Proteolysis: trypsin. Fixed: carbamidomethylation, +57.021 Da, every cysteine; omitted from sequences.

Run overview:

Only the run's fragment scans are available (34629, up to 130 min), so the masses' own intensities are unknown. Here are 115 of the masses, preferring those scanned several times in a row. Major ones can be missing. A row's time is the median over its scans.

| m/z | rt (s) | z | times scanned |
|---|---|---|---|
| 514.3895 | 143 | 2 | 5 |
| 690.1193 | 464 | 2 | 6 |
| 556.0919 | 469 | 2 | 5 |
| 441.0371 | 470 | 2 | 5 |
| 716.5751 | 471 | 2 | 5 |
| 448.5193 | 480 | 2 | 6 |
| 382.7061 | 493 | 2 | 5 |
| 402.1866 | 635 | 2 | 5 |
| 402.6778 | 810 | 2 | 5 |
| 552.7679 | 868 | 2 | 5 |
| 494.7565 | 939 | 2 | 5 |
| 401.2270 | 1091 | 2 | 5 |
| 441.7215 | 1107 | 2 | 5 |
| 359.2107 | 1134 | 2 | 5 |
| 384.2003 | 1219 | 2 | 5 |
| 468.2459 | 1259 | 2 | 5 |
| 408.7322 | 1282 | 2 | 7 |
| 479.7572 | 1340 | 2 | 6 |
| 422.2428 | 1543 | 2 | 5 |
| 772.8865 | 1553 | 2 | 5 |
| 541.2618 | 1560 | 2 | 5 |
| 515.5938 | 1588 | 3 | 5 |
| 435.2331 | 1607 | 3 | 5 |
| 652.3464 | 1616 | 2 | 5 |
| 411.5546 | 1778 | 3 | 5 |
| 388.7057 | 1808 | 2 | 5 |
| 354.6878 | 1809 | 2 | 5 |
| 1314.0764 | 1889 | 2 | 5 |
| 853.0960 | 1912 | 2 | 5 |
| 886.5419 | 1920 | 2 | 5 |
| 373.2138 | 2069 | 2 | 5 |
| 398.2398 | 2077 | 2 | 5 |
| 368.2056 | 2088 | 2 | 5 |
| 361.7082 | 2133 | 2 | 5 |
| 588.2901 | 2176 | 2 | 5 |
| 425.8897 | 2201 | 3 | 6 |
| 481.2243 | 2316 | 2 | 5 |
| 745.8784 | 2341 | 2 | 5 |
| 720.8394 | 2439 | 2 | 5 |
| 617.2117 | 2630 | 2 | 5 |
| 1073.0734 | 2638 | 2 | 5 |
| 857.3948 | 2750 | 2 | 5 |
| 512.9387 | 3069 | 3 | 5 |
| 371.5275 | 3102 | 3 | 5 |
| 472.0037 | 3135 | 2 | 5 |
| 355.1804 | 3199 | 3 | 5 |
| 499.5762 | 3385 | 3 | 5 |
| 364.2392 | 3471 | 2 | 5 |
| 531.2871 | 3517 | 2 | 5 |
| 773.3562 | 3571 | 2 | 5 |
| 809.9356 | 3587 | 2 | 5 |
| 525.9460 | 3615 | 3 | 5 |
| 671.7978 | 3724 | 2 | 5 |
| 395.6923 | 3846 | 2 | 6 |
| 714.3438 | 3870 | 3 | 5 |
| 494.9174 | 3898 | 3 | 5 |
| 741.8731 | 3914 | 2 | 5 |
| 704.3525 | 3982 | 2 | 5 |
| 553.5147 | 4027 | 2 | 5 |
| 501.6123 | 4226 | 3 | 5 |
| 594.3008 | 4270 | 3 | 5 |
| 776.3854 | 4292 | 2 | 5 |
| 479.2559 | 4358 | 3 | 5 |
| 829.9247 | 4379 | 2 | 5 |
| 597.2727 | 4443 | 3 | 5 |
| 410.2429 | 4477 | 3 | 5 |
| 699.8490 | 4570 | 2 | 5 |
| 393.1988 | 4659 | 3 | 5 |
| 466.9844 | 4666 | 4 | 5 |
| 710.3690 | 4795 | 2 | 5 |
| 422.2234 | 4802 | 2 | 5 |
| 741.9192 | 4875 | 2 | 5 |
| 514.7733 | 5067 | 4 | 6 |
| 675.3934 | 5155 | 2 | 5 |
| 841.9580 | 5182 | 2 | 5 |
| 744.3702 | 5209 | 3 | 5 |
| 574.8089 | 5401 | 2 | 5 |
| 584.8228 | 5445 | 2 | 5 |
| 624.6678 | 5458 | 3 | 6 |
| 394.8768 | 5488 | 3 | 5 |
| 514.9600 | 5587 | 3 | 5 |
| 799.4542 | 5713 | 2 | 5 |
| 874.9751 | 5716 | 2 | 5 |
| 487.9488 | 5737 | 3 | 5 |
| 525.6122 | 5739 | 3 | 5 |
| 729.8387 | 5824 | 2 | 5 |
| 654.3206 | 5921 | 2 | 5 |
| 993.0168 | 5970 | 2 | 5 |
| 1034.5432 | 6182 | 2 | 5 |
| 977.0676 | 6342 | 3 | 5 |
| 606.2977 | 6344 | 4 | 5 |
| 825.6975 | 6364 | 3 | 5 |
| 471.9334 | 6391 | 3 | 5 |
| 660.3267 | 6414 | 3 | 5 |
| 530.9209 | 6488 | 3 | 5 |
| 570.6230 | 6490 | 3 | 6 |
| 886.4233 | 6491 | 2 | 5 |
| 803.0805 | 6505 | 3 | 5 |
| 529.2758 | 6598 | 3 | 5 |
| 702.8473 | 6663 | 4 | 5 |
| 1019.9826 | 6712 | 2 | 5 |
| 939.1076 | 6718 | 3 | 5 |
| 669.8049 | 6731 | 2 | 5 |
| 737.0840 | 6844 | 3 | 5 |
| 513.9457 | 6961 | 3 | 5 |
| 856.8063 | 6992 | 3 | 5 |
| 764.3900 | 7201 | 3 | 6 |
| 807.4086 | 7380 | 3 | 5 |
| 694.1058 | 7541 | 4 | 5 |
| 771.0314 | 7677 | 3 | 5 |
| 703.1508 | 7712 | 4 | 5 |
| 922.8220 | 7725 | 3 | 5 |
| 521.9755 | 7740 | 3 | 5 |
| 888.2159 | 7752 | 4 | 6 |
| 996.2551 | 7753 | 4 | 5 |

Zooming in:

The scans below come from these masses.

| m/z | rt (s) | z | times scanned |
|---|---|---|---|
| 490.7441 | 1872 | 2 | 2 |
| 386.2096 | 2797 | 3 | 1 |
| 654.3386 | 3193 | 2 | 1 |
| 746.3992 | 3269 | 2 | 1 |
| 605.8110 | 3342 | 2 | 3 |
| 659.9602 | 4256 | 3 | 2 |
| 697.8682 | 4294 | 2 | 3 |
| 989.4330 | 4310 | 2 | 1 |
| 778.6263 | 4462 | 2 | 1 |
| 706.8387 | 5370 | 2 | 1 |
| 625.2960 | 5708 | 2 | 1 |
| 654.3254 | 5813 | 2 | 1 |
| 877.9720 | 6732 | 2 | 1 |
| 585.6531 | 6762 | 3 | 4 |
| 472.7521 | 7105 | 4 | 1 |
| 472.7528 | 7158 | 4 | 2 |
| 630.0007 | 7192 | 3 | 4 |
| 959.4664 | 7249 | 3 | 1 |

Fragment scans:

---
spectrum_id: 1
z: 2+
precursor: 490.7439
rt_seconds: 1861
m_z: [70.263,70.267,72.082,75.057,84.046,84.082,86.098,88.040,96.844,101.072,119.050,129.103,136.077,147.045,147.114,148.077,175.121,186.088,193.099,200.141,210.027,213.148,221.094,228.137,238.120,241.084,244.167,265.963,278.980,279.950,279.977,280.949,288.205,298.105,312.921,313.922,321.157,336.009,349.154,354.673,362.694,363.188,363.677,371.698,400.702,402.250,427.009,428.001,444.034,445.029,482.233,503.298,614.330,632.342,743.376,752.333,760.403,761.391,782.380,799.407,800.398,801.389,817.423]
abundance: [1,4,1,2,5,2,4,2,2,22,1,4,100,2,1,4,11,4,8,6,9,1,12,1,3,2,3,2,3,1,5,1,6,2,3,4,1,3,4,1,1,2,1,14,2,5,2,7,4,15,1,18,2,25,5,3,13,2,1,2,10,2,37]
Peptide: YGQETNIR [0.99]
Peak assignments:
- 84.046: imm(E-H2O)
- 86.098: imm(L/I)
- 101.072: imm(Q)
- 136.077: imm(Y)
- 175.121: y1
- 186.088: GQ internal
- 193.099: a2
- 200.141: NI-CO internal
- 221.094: b2
- 228.137: NI internal
- 288.205: y2
- 321.157: a3
- 349.154: b3
- 371.698: y6-H2O(2+)
- 400.702: y7-NH3(2+)
- 402.250: y3
- 482.233: p-NH3(2+)
- 503.298: y4
- 614.330: y5-H2O
- 632.342: y5
- 743.376: y6-NH3
- 760.403: y6
- 799.407: y7-H2O
- 800.398: y7-NH3
- 817.423: y7

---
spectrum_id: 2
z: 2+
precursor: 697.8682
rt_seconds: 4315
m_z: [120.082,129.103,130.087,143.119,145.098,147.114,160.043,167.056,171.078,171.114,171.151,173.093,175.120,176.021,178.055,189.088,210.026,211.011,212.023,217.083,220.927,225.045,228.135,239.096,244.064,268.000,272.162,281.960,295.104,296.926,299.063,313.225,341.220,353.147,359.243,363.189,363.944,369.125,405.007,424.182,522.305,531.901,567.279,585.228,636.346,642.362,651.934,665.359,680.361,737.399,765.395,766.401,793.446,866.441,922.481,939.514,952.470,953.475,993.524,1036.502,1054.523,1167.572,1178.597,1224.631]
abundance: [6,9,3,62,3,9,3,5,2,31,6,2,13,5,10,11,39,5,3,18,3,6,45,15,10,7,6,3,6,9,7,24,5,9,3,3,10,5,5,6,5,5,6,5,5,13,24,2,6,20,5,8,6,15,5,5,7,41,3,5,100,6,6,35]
Peptide: AVGITSETNYALR [0.99]
Peak assignments:
- 143.119: a2
- 171.078: TS-H2O internal
- 171.114: b2
- 175.120: y1
- 189.088: TS internal
- 217.083: SE internal
- 228.135: b3
- 272.162: GIT internal
- 313.225: a4
- 341.220: b4
- 359.243: y3
- 522.305: y4
- 636.346: y5
- 737.399: y6
- 866.441: y7
- 953.475: y8
- 1036.502: b10
- 1054.523: y9
- 1224.631: y11

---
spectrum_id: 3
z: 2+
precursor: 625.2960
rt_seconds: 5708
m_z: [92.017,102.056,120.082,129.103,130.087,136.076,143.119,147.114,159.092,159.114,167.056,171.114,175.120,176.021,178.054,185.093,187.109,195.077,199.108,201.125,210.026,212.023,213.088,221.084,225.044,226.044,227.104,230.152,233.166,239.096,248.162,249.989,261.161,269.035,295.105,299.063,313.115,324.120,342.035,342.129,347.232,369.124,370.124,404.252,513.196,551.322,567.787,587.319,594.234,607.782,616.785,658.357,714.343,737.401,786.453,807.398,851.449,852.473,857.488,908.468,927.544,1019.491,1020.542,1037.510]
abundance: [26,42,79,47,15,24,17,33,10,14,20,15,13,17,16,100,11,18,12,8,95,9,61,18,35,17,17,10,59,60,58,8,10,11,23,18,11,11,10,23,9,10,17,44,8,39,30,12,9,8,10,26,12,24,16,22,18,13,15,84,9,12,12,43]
Peptide: DPEGNWFGVTK [0.99]
Peak assignments:
- 102.056: imm(E)
- 120.082: imm(F)
- 129.103: y1-H2O
- 130.087: y1-NH3
- 147.114: y1
- 159.092: imm(W)
- 185.093: a2
- 195.077: b2-H2O
- 199.108: PE-CO internal
- 201.125: VT internal
- 213.088: b2
- 227.104: PE internal
- 230.152: y2-H2O
- 248.162: y2
- 324.120: b3-H2O
- 342.129: b3
- 347.232: y3
- 404.252: y4
- 513.196: b5
- 551.322: y5
- 567.787: y10(2+)
- 616.785: p-NH3(2+)
- 737.401: y6
- 851.449: y7
- 908.468: y8
- 1019.491: y9-H2O
- 1037.510: y9

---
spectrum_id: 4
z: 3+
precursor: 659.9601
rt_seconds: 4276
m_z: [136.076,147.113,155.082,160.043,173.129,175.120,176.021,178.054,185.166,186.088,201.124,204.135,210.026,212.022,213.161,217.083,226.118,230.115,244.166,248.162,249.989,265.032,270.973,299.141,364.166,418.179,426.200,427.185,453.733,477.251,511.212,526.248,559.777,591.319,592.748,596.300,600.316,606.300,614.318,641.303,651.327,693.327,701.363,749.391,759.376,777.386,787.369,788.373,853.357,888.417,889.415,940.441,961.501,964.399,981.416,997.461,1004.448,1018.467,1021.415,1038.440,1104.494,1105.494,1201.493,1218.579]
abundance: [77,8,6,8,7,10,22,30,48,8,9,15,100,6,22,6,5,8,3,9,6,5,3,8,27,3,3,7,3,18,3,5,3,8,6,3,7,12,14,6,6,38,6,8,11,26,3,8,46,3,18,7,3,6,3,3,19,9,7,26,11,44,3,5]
Peptide: ADKEGLYYGQCSELCGK [0.99]
Peak assignments:
- 136.076: imm(Y)
- 147.113: y1
- 186.088: GQ internal
- 204.135: y2
- 217.083: SE internal
- 364.166: y3
- 418.179: y7-H2O(2+)
- 426.200: b4-H2O
- 427.185: y7(2+)
- 477.251: y4
- 511.212: y9-NH3(2+)
- 592.748: y10-NH3(2+)
- 596.300: b6-H2O
- 606.300: y5
- 614.318: b6
- 693.327: y6
- 749.391: a7
- 759.376: b7-H2O
- 777.386: b7
- 853.357: y7
- 940.441: b8
- 964.399: y8-NH3
- 981.416: y8
- 997.461: b9
- 1021.415: y9-NH3
- 1038.440: y9
- 1201.493: y10

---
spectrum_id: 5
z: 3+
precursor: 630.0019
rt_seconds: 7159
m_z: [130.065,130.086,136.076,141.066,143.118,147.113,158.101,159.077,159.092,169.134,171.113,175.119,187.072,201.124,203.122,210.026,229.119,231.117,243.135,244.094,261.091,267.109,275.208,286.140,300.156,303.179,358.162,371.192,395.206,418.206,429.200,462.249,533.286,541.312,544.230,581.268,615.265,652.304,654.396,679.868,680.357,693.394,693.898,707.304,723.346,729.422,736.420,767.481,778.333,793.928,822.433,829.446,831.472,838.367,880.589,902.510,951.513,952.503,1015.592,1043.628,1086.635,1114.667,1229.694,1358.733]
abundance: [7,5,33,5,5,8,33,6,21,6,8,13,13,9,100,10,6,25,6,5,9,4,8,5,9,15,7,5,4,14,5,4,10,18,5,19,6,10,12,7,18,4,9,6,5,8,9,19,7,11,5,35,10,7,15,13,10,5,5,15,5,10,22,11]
Peptide: MVADLEDAYILLHEKK [0.99]
Peak assignments:
- 130.086: y1-NH3
- 136.076: imm(Y)
- 143.118: VA-CO internal
- 147.113: y1
- 159.077: AD-CO internal
- 171.113: VA internal
- 187.072: AD internal
- 201.124: DL-CO internal
- 203.122: a2
- 229.119: DL internal
- 231.117: b2
- 243.135: LE internal
- 267.109: HE internal
- 275.208: y2
- 286.140: VAD internal
- 300.156: ADL internal
- 358.162: DLE internal
- 395.206: HEK internal
- 429.200: ADLE internal
- 541.312: y4
- 654.396: y5
- 679.868: y11(2+)
- 736.420: y12(2+)
- 767.481: y6
- 793.928: y13(2+)
- 829.446: y14(2+)
- 1043.628: y8
- 1114.667: y9
- 1229.694: y10
- 1358.733: y11

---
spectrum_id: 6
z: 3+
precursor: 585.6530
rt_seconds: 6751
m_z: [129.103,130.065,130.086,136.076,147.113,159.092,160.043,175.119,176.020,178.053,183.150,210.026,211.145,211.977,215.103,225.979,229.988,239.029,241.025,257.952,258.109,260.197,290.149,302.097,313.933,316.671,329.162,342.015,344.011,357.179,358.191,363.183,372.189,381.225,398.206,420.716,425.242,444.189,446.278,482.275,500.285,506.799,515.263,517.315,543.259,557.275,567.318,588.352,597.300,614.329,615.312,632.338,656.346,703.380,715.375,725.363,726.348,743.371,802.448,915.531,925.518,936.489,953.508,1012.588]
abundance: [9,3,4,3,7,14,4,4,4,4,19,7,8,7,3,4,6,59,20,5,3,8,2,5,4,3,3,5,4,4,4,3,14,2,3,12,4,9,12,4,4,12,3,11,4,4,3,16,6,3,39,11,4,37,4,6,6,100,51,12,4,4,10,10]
Peptide: ERLTDQPLVDAAWLK [0.99]
Peak assignments:
- 129.103: y1-H2O
- 130.086: y1-NH3
- 147.113: y1
- 159.092: imm(W)
- 183.150: PL-CO internal
- 211.145: PL internal
- 215.103: VD internal
- 258.109: DAA internal
- 260.197: y2
- 329.162: AAW internal
- 357.179: VDAA internal
- 363.183: b6-H2O(2+)
- 372.189: b6(2+)
- 381.225: b3-H2O
- 420.716: b7(2+)
- 425.242: PLVD internal
- 444.189: DAAW internal
- 446.278: y3
- 482.275: b4-H2O
- 500.285: b4
- 506.799: y9(2+)
- 517.315: y4
- 567.318: PLVDAA internal
- 588.352: y5
- 597.300: b5-H2O
- 615.312: b5
- 703.380: y6
- 715.375: a6
- 725.363: b6-H2O
- 726.348: b6-NH3
- 743.371: b6
- 802.448: y7
- 915.531: y8
- 925.518: a8
- 936.489: b8-NH3
- 953.508: b8
- 1012.588: y9

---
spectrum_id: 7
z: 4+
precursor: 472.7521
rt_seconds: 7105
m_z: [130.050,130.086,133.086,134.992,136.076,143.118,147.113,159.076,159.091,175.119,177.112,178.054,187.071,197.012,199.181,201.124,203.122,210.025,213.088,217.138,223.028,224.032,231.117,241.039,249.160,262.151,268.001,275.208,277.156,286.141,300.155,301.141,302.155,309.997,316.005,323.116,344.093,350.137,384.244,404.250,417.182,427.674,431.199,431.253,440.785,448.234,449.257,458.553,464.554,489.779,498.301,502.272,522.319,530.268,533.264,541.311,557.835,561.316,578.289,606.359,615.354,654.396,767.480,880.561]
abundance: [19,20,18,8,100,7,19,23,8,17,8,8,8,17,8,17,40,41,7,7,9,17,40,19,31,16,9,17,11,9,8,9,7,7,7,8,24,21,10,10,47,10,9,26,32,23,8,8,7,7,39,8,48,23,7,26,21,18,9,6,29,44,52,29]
Same neutral mass as scan 5, at another charge. The peaks in common include that scan's b2, y1, y2, y4, y5 and y6.
Peptide: MVADLEDAYILLHEKK [0.99]
Peak assignments:
- 130.086: y1-NH3
- 136.076: imm(Y)
- 147.113: y1
- 159.076: AD-CO internal
- 187.071: AD internal
- 203.122: a2
- 231.117: b2
- 249.160: YI-CO internal
- 262.151: y4-H2O(2+)
- 275.208: y2
- 277.156: YI internal
- 286.141: VAD internal
- 300.155: ADL internal
- 302.155: b3
- 350.137: DAY internal
- 384.244: y6(2+)
- 404.250: y3
- 417.182: b4
- 440.785: y7(2+)
- 502.272: a5
- 522.319: y8(2+)
- 530.268: b5
- 541.311: y4
- 557.835: y9(2+)
- 615.354: y10(2+)
- 654.396: y5
- 767.480: y6
- 880.561: y7

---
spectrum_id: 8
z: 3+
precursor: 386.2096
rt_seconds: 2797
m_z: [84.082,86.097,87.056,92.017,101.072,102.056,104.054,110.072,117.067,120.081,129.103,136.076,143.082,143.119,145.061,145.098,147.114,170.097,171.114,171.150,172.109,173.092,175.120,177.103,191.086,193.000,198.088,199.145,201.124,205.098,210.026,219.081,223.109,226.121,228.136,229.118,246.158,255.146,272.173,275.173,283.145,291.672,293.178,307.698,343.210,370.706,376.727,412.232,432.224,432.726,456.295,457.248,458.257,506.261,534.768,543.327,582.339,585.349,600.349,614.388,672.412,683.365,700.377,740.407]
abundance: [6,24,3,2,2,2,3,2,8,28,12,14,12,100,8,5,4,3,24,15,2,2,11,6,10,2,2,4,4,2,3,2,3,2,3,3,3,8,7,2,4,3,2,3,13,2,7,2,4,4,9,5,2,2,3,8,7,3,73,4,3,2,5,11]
Peptide: VVSMGTGLHGAK [0.99]
Peak assignments:
- 84.082: imm(K-NH3)
- 86.097: imm(L/I)
- 104.054: imm(M)
- 110.072: imm(H)
- 129.103: y1-H2O
- 147.114: y1
- 171.150: a2
- 199.145: b2
- 201.124: y2-NH3
- 275.173: y3
- 291.672: y6(2+)
- 370.706: y8(2+)
- 412.232: y4
- 432.726: b9-H2O(2+)
- 582.339: y6
- 740.407: y8

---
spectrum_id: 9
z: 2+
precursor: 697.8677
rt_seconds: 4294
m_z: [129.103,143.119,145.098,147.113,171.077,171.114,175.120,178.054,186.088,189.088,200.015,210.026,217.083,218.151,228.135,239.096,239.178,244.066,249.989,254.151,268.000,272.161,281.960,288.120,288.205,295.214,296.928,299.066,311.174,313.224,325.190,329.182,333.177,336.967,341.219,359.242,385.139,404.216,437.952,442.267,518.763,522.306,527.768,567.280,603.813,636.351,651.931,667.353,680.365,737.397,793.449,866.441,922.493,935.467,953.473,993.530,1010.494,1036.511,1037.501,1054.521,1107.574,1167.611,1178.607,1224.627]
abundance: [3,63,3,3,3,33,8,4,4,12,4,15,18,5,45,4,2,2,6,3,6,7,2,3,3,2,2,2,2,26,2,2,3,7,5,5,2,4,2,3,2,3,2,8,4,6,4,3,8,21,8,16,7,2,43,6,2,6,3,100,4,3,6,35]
Same precursor as scan 2 and at about the same time. The peaks in common include scan 2's y3, y4, y5, y6, y7, y8, y9 and y11.
Peptide: AVGITSETNYALR [0.99]
Peak assignments:
- 143.119: a2
- 171.077: TS-H2O internal
- 171.114: b2
- 175.120: y1
- 189.088: TS internal
- 217.083: SE internal
- 228.135: b3
- 254.151: GIT-H2O internal
- 272.161: GIT internal
- 288.205: y2
- 313.224: a4
- 341.219: b4
- 359.242: y3
- 442.267: b5
- 518.763: y9-H2O(2+)
- 522.306: y4
- 527.768: y9(2+)
- 603.813: y11-H2O(2+)
- 636.351: y5
- 737.397: y6
- 866.441: y7
- 935.467: y8-H2O
- 953.473: y8
- 1037.501: y9-NH3
- 1054.521: y9
- 1167.611: y10
- 1224.627: y11

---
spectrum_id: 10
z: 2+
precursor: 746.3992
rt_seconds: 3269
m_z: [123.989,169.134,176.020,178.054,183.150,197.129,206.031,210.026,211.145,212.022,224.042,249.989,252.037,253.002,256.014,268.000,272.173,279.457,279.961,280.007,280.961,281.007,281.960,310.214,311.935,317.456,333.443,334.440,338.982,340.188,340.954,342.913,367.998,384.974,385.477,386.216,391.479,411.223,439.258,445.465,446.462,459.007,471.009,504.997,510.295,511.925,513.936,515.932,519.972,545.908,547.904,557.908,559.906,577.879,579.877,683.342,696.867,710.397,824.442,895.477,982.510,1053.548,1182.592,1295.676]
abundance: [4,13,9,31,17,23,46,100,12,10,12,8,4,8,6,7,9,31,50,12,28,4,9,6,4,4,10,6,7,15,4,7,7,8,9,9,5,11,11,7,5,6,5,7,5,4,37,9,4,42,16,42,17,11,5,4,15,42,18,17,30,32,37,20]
Peptide: VPIEASANPQVNPR [0.99]
Peak assignments:
- 169.134: a2
- 197.129: b2
- 272.173: y2
- 310.214: b3
- 340.188: PIE internal
- 386.216: y3
- 411.223: PIEA internal
- 439.258: b4
- 510.295: b5
- 696.867: y13(2+)
- 710.397: y6
- 824.442: y7
- 895.477: y8
- 982.510: y9
- 1053.548: y10
- 1182.592: y11
- 1295.676: y12

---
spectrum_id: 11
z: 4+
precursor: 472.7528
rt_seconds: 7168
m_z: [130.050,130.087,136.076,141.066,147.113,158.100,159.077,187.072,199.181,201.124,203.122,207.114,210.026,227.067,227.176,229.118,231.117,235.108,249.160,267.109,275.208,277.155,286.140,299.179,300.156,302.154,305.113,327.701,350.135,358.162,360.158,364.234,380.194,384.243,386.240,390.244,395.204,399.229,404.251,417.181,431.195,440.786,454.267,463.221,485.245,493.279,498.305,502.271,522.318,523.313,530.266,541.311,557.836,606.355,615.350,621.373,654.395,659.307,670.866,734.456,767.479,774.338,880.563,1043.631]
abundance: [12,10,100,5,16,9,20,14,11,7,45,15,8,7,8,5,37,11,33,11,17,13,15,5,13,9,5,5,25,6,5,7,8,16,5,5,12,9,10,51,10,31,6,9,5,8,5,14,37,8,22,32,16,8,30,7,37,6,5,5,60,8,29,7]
The same neutral mass as scan 5, at another charge and at about the same time. The peaks in common include that scan's b2, y1, y2, y4, y5, y6 and y8.
Peptide: MVADLEDAYILLHEKK [0.99]
Peak assignments:
- 130.087: y1-NH3
- 136.076: imm(Y)
- 147.113: y1
- 159.077: AD-CO internal
- 187.072: AD internal
- 199.181: IL-CO internal
- 201.124: DL-CO internal
- 203.122: a2
- 207.114: AY-CO internal
- 227.176: IL internal
- 229.118: DL internal
- 231.117: b2
- 235.108: AY internal
- 249.160: YI-CO internal
- 267.109: HE internal
- 275.208: y2
- 277.155: YI internal
- 286.140: VAD internal
- 300.156: ADL internal
- 302.154: b3
- 327.701: y5(2+)
- 350.135: DAY internal
- 358.162: DLE internal
- 364.234: LLH internal
- 380.194: LHE internal
- 384.243: y6(2+)
- 386.240: y3-H2O
- 395.204: HEK internal
- 404.251: y3
- 417.181: b4
- 440.786: y7(2+)
- 463.221: DAYI internal
- 493.279: LLHE internal
- 502.271: a5
- 522.318: y8(2+)
- 530.266: b5
- 541.311: y4
- 557.836: y9(2+)
- 615.350: y10(2+)
- 654.395: y5
- 659.307: b6
- 670.866: y11-H2O(2+)
- 767.479: y6
- 774.338: b7
- 880.563: y7
- 1043.631: y8

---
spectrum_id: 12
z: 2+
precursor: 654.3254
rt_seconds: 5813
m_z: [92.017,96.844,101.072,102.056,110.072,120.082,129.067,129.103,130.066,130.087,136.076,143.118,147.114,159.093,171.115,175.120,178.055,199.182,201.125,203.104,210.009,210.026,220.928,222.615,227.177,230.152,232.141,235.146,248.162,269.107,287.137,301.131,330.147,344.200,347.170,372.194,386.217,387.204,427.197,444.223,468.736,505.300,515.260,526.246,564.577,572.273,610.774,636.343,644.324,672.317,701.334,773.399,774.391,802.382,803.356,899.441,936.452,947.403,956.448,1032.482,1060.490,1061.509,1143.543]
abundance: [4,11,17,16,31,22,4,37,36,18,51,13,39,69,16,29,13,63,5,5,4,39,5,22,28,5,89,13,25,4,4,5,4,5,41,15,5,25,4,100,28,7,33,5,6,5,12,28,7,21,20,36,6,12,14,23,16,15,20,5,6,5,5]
Peptide: [Gln->pyro-Glu]-QFIYHMSGLTK [0.99]
Peak assignments:
- 101.072: imm(Q)
- 110.072: imm(H)
- 120.082: imm(F)
- 129.103: y1-H2O
- 130.087: y1-NH3
- 136.076: imm(Y)
- 147.114: y1
- 230.152: y2-H2O
- 248.162: y2
- 344.200: a3
- 372.194: b3
- 387.204: y7(2+)
- 468.736: y8(2+)
- 505.300: y5
- 572.273: b10-H2O(2+)
- 636.343: y6
- 644.324: a5
- 672.317: b5
- 773.399: y7
- 803.356: b6
- 947.403: b8
- 1060.490: b9
- 1143.543: b10-H2O

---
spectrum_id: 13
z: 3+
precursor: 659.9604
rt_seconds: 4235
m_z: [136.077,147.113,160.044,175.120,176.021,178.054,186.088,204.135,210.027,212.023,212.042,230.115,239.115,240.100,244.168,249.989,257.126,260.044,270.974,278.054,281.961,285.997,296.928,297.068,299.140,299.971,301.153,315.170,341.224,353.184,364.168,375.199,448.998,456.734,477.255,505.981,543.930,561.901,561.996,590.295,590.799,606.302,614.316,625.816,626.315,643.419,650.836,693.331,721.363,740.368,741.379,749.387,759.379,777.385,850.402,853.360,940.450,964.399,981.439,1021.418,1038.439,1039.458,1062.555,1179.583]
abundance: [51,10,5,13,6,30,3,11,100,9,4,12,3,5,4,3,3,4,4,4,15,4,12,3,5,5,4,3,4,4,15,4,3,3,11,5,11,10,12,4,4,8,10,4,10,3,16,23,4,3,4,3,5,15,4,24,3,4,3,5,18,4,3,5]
Same precursor as scan 4. Shared peaks include that scan's y1, y2, y3, y4, y5, y6, y7 and y9.
Peptide: ADKEGLYYGQCSELCGK [0.99]
Peak assignments:
- 136.077: imm(Y)
- 147.113: y1
- 204.135: y2
- 315.170: b3
- 364.168: y3
- 477.255: y4
- 606.302: y5
- 614.316: b6
- 693.331: y6
- 749.387: a7
- 759.379: b7-H2O
- 777.385: b7
- 853.360: y7
- 940.450: b8
- 964.399: y8-NH3
- 981.439: y8
- 1021.418: y9-NH3
- 1038.439: y9

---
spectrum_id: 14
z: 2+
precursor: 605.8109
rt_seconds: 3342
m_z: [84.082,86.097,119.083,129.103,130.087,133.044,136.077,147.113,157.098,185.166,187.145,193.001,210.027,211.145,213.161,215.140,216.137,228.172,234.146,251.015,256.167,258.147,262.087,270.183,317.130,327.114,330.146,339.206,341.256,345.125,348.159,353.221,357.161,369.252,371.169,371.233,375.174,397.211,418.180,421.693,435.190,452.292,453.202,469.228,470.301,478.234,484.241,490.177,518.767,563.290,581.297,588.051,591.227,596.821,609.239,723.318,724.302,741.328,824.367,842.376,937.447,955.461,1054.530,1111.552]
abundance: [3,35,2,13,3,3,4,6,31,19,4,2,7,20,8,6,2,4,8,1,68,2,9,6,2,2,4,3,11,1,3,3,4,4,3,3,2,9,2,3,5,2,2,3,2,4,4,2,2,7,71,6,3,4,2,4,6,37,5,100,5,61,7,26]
Peptide: VGVITCPSYSK [0.99]
Peak assignments:
- 84.082: imm(K-NH3)
- 86.097: imm(L/I)
- 129.103: a2
- 130.087: y1-NH3
- 133.044: imm(C(cam))
- 136.077: imm(Y)
- 147.113: y1
- 157.098: b2
- 185.166: VI-CO internal
- 187.145: IT-CO internal
- 213.161: VI internal
- 215.140: IT internal
- 216.137: y2-H2O
- 228.172: a3
- 234.146: y2
- 256.167: b3
- 262.087: TC internal
- 270.183: GVI internal
- 327.114: CPS-H2O internal
- 330.146: PSY-H2O internal
- 341.256: a4
- 345.125: CPS internal
- 348.159: PSY internal
- 357.161: ITC-H2O internal
- 369.252: b4
- 371.169: y6(2+)
- 371.233: GVIT internal
- 375.174: ITC internal
- 397.211: y3
- 421.693: y7(2+)
- 435.190: PSYS internal
- 452.292: b5-H2O
- 469.228: y8-H2O(2+)
- 470.301: b5
- 478.234: y8(2+)
- 484.241: y4
- 518.767: y9-H2O(2+)
- 563.290: y5-H2O
- 581.297: y5
- 723.318: y6-H2O
- 724.302: y6-NH3
- 741.328: y6
- 824.367: y7-H2O
- 842.376: y7
- 937.447: y8-H2O
- 955.461: y8
- 1054.530: y9
- 1111.552: y10

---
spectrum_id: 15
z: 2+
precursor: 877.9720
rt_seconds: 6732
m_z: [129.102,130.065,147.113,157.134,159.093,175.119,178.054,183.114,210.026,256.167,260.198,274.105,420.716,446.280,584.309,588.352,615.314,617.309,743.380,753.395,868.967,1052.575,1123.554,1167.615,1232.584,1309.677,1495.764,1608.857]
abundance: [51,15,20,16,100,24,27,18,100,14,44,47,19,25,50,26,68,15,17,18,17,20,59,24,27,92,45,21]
Same neutral mass as scan 6, in a different charge state and at about the same time. Recurring here: scan 6's b5, b6, b7(2+), y1, y2, y3 and y5.
Peptide: ERLTDQPLVDAAWLK [0.99]
Peak assignments:
- 129.102: y1-H2O
- 147.113: y1
- 159.093: imm(W)
- 260.198: y2
- 420.716: b7(2+)
- 446.280: y3
- 584.309: b10(2+)
- 588.352: y5
- 615.314: b5
- 743.380: b6
- 868.967: p-H2O(2+)
- 1052.575: b9
- 1167.615: b10
- 1309.677: b12
- 1495.764: b13
- 1608.857: b14

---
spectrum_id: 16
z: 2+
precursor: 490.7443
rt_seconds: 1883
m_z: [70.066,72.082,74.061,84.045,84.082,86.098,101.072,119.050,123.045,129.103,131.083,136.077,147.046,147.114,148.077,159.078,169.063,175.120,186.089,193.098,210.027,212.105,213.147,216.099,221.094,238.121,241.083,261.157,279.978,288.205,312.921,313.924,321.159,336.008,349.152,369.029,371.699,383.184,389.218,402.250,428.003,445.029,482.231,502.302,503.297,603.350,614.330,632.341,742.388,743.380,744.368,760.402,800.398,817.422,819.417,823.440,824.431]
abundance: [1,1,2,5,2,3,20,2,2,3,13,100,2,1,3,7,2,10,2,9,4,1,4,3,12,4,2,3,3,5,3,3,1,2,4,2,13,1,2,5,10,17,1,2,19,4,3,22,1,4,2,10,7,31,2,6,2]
The same precursor as scan 1 and at about the same time. Shared peaks include that scan's b3, y1, y2, y3, y4, y5, y6 and y7.
Peptide: YGQETNIR [0.99]
Peak assignments:
- 74.061: imm(T)
- 84.045: imm(E-H2O)
- 86.098: imm(L/I)
- 101.072: imm(Q)
- 136.077: imm(Y)
- 175.120: y1
- 186.089: GQ internal
- 193.098: a2
- 221.094: b2
- 288.205: y2
- 321.159: a3
- 349.152: b3
- 371.699: y6-H2O(2+)
- 402.250: y3
- 482.231: p-NH3(2+)
- 503.297: y4
- 614.330: y5-H2O
- 632.341: y5
- 742.388: y6-H2O
- 743.380: y6-NH3
- 760.402: y6
- 800.398: y7-NH3
- 817.422: y7
Likely also present: SAGYTLQGGK, charge 2, m/z 491.26; its peaks: y1 147.114, b2 159.078, b3 216.099, y3 261.157, y4 389.218, y5 502.302, y6 603.350, y8 823.440

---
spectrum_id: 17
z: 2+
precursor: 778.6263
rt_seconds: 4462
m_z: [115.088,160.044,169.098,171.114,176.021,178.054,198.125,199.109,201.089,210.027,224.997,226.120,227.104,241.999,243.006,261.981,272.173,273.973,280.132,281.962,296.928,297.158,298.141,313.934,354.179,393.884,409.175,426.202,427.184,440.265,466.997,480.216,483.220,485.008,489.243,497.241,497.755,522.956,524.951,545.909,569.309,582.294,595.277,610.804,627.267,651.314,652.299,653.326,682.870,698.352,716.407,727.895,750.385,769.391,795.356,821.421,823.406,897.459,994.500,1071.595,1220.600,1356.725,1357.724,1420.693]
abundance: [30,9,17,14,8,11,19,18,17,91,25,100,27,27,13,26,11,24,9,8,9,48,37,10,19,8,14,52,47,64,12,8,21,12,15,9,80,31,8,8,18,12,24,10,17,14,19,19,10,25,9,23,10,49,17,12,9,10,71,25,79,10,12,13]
Peptide: no reliable match

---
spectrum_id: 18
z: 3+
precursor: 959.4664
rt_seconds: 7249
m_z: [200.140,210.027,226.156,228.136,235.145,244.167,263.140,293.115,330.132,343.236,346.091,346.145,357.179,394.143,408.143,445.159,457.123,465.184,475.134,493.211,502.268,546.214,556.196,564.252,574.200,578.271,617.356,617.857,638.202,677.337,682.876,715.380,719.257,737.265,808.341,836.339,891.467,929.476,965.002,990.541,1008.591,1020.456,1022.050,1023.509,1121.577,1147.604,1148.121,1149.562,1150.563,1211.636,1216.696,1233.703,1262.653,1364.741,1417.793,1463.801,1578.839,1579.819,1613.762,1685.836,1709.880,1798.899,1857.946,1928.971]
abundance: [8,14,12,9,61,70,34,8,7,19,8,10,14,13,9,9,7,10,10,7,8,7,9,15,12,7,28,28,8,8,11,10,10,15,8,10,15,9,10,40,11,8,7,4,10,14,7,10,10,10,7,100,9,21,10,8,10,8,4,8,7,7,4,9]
Peptide: VYEDDDVIAFMDVMPQGTGHTLVVPK [0.90]
Peak assignments:
- 226.156: y2-H2O
- 235.145: a2
- 244.167: y2
- 263.140: b2
- 293.115: YE internal
- 330.132: DDV internal
- 343.236: y3
- 346.091: DDD internal
- 346.145: MDV internal
- 394.143: FMD internal
- 408.143: YED internal
- 445.159: DDDV internal
- 465.184: AFMD internal
- 475.134: EDDD internal
- 493.211: FMDV internal
- 578.271: PQGTGH internal
- 617.356: y12(2+)
- 617.857: y12(2+) M+1
- 682.876: y13(2+)
- 719.257: b6-H2O
- 737.265: b6
- 808.341: a7
- 836.339: b7
- 1008.591: y10
- 1020.456: b9
- 1233.703: y12
- 1364.741: y13
- 1463.801: y14
- 1578.839: y15
- 1709.880: y16

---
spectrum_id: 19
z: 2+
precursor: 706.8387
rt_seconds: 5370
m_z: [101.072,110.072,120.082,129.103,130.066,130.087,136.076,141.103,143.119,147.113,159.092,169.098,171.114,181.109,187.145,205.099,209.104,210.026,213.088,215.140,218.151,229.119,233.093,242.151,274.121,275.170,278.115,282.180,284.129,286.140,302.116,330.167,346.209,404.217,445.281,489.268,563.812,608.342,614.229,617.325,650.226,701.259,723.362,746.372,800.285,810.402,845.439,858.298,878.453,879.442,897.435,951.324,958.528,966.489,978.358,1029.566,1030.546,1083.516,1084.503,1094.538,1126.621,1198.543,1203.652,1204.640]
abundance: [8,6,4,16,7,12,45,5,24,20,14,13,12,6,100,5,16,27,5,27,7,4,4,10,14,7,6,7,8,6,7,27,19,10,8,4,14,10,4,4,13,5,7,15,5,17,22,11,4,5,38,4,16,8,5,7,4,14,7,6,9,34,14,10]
Peptide: TLDWSSDYVGAAK [0.99]
Peak assignments:
- 129.103: y1-H2O
- 130.087: y1-NH3
- 136.076: imm(Y)
- 147.113: y1
- 159.092: imm(W)
- 187.145: a2
- 215.140: b2
- 218.151: y2
- 229.119: LD internal
- 274.121: WS internal
- 302.116: DW internal
- 330.167: b3
- 346.209: y4
- 445.281: y5
- 608.342: y6
- 810.402: y8
- 897.435: y9
- 1083.516: y10
- 1198.543: y11

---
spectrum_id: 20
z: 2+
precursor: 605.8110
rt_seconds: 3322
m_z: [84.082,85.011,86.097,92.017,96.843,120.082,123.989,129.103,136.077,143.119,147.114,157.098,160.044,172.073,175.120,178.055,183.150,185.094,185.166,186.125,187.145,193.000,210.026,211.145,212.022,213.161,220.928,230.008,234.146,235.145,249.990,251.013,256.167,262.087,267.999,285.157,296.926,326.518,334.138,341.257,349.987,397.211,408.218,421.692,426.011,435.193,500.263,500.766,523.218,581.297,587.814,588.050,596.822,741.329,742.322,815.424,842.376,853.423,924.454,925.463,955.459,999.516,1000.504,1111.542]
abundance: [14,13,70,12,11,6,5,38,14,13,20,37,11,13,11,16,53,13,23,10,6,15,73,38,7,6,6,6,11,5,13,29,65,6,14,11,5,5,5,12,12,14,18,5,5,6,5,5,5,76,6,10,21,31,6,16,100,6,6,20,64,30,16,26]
The same precursor as scan 14 and at about the same time. Recurring here: that scan's y2, y3, y5, y6, y7, y7(2+), y8 and y10.
Peptide: VGVITCPSYSK [0.99]
Peak assignments:
- 84.082: imm(K-NH3)
- 86.097: imm(L/I)
- 129.103: a2
- 136.077: imm(Y)
- 147.114: y1
- 157.098: b2
- 185.094: PS internal
- 185.166: VI-CO internal
- 213.161: VI internal
- 234.146: y2
- 256.167: b3
- 262.087: TC internal
- 397.211: y3
- 421.692: y7(2+)
- 435.193: PSYS internal
- 581.297: y5
- 741.329: y6
- 842.376: y7
- 955.459: y8
- 1111.542: y10

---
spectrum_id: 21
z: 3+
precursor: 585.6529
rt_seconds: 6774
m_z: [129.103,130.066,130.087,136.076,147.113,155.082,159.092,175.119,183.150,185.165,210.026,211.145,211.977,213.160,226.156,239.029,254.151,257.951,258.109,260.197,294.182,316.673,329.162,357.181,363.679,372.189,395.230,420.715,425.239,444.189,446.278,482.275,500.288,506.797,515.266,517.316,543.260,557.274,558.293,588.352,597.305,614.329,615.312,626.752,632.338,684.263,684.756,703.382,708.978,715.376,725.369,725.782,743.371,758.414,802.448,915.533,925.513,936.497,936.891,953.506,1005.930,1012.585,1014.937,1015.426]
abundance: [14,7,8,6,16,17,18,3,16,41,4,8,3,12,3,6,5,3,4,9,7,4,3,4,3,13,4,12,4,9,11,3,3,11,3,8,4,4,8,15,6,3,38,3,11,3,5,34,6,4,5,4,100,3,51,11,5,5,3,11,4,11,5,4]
The same precursor as scan 6 and at about the same time. Shared peaks include scan 6's y3, y4, y5, y6, y7, y8, y9 and y9(2+).
Peptide: ERLTDQPLVDAAWLK [0.99]
Peak assignments:
- 129.103: y1-H2O
- 130.087: y1-NH3
- 147.113: y1
- 159.092: imm(W)
- 183.150: PL-CO internal
- 185.165: LV-CO internal
- 211.145: PL internal
- 213.160: LV internal
- 258.109: DAA internal
- 260.197: y2
- 329.162: AAW internal
- 357.181: VDAA internal
- 363.679: b6-NH3(2+)
- 372.189: b6(2+)
- 420.715: b7(2+)
- 425.239: PLVD internal
- 444.189: DAAW internal
- 446.278: y3
- 482.275: b4-H2O
- 500.288: b4
- 506.797: y9(2+)
- 517.316: y4
- 588.352: y5
- 597.305: b5-H2O
- 615.312: b5
- 703.382: y6
- 715.376: a6
- 743.371: b6
- 802.448: y7
- 915.533: y8
- 925.513: a8
- 953.506: b8
- 1012.585: y9

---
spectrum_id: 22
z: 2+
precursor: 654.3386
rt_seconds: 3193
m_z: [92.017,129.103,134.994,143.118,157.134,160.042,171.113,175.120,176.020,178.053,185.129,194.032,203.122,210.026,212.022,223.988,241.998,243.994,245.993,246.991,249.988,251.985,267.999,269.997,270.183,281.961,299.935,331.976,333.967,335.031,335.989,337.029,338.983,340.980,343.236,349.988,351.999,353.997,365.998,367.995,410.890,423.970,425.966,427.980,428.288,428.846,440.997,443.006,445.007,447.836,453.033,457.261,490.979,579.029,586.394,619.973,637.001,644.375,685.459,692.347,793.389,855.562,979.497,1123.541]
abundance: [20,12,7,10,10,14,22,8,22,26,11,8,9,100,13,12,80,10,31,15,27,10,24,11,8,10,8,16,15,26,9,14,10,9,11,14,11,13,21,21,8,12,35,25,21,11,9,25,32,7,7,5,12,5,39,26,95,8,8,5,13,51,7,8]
Peptide: LAGSSVTGNQAFR [0.75]
Peak assignments:
- 157.134: a2
- 175.120: y1
- 185.129: b2
- 692.347: y6
- 793.389: y7
- 979.497: y9
- 1123.541: y11

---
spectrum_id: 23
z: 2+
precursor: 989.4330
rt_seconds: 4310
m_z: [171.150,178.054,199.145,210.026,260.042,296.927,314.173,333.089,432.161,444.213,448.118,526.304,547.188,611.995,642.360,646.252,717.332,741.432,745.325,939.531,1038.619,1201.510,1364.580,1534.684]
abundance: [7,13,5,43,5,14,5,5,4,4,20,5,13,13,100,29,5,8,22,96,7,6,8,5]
Peptide: ADKEGLYYGQCSELCGK [0.60]
Peak assignments:
- 444.213: b4
- 1201.510: y10
- 1364.580: y11
- 1534.684: y13

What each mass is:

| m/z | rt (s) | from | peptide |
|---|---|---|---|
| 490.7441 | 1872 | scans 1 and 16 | YGQETNIR |
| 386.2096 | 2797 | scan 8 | VVSMGTGLHGAK |
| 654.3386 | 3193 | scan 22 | LAGSSVTGNQAFR (uncertain) |
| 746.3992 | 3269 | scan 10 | VPIEASANPQVNPR |
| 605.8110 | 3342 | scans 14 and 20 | VGVITCPSYSK |
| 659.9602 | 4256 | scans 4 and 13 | ADKEGLYYGQCSELCGK |
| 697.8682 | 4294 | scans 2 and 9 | AVGITSETNYALR |
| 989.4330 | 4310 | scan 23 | ADKEGLYYGQCSELCGK (uncertain) |
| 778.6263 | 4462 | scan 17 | unlabelled |
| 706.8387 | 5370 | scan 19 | TLDWSSDYVGAAK |
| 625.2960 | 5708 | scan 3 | DPEGNWFGVTK |
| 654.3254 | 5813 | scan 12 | [Gln->pyro-Glu]-QFIYHMSGLTK |
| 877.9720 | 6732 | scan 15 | ERLTDQPLVDAAWLK |
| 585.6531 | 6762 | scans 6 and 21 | ERLTDQPLVDAAWLK |
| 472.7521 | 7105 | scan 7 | MVADLEDAYILLHEKK |
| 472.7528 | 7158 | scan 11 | MVADLEDAYILLHEKK |
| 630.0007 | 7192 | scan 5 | MVADLEDAYILLHEKK |
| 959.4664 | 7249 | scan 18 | VYEDDDVIAFMDVMPQGTGHTLVVPK |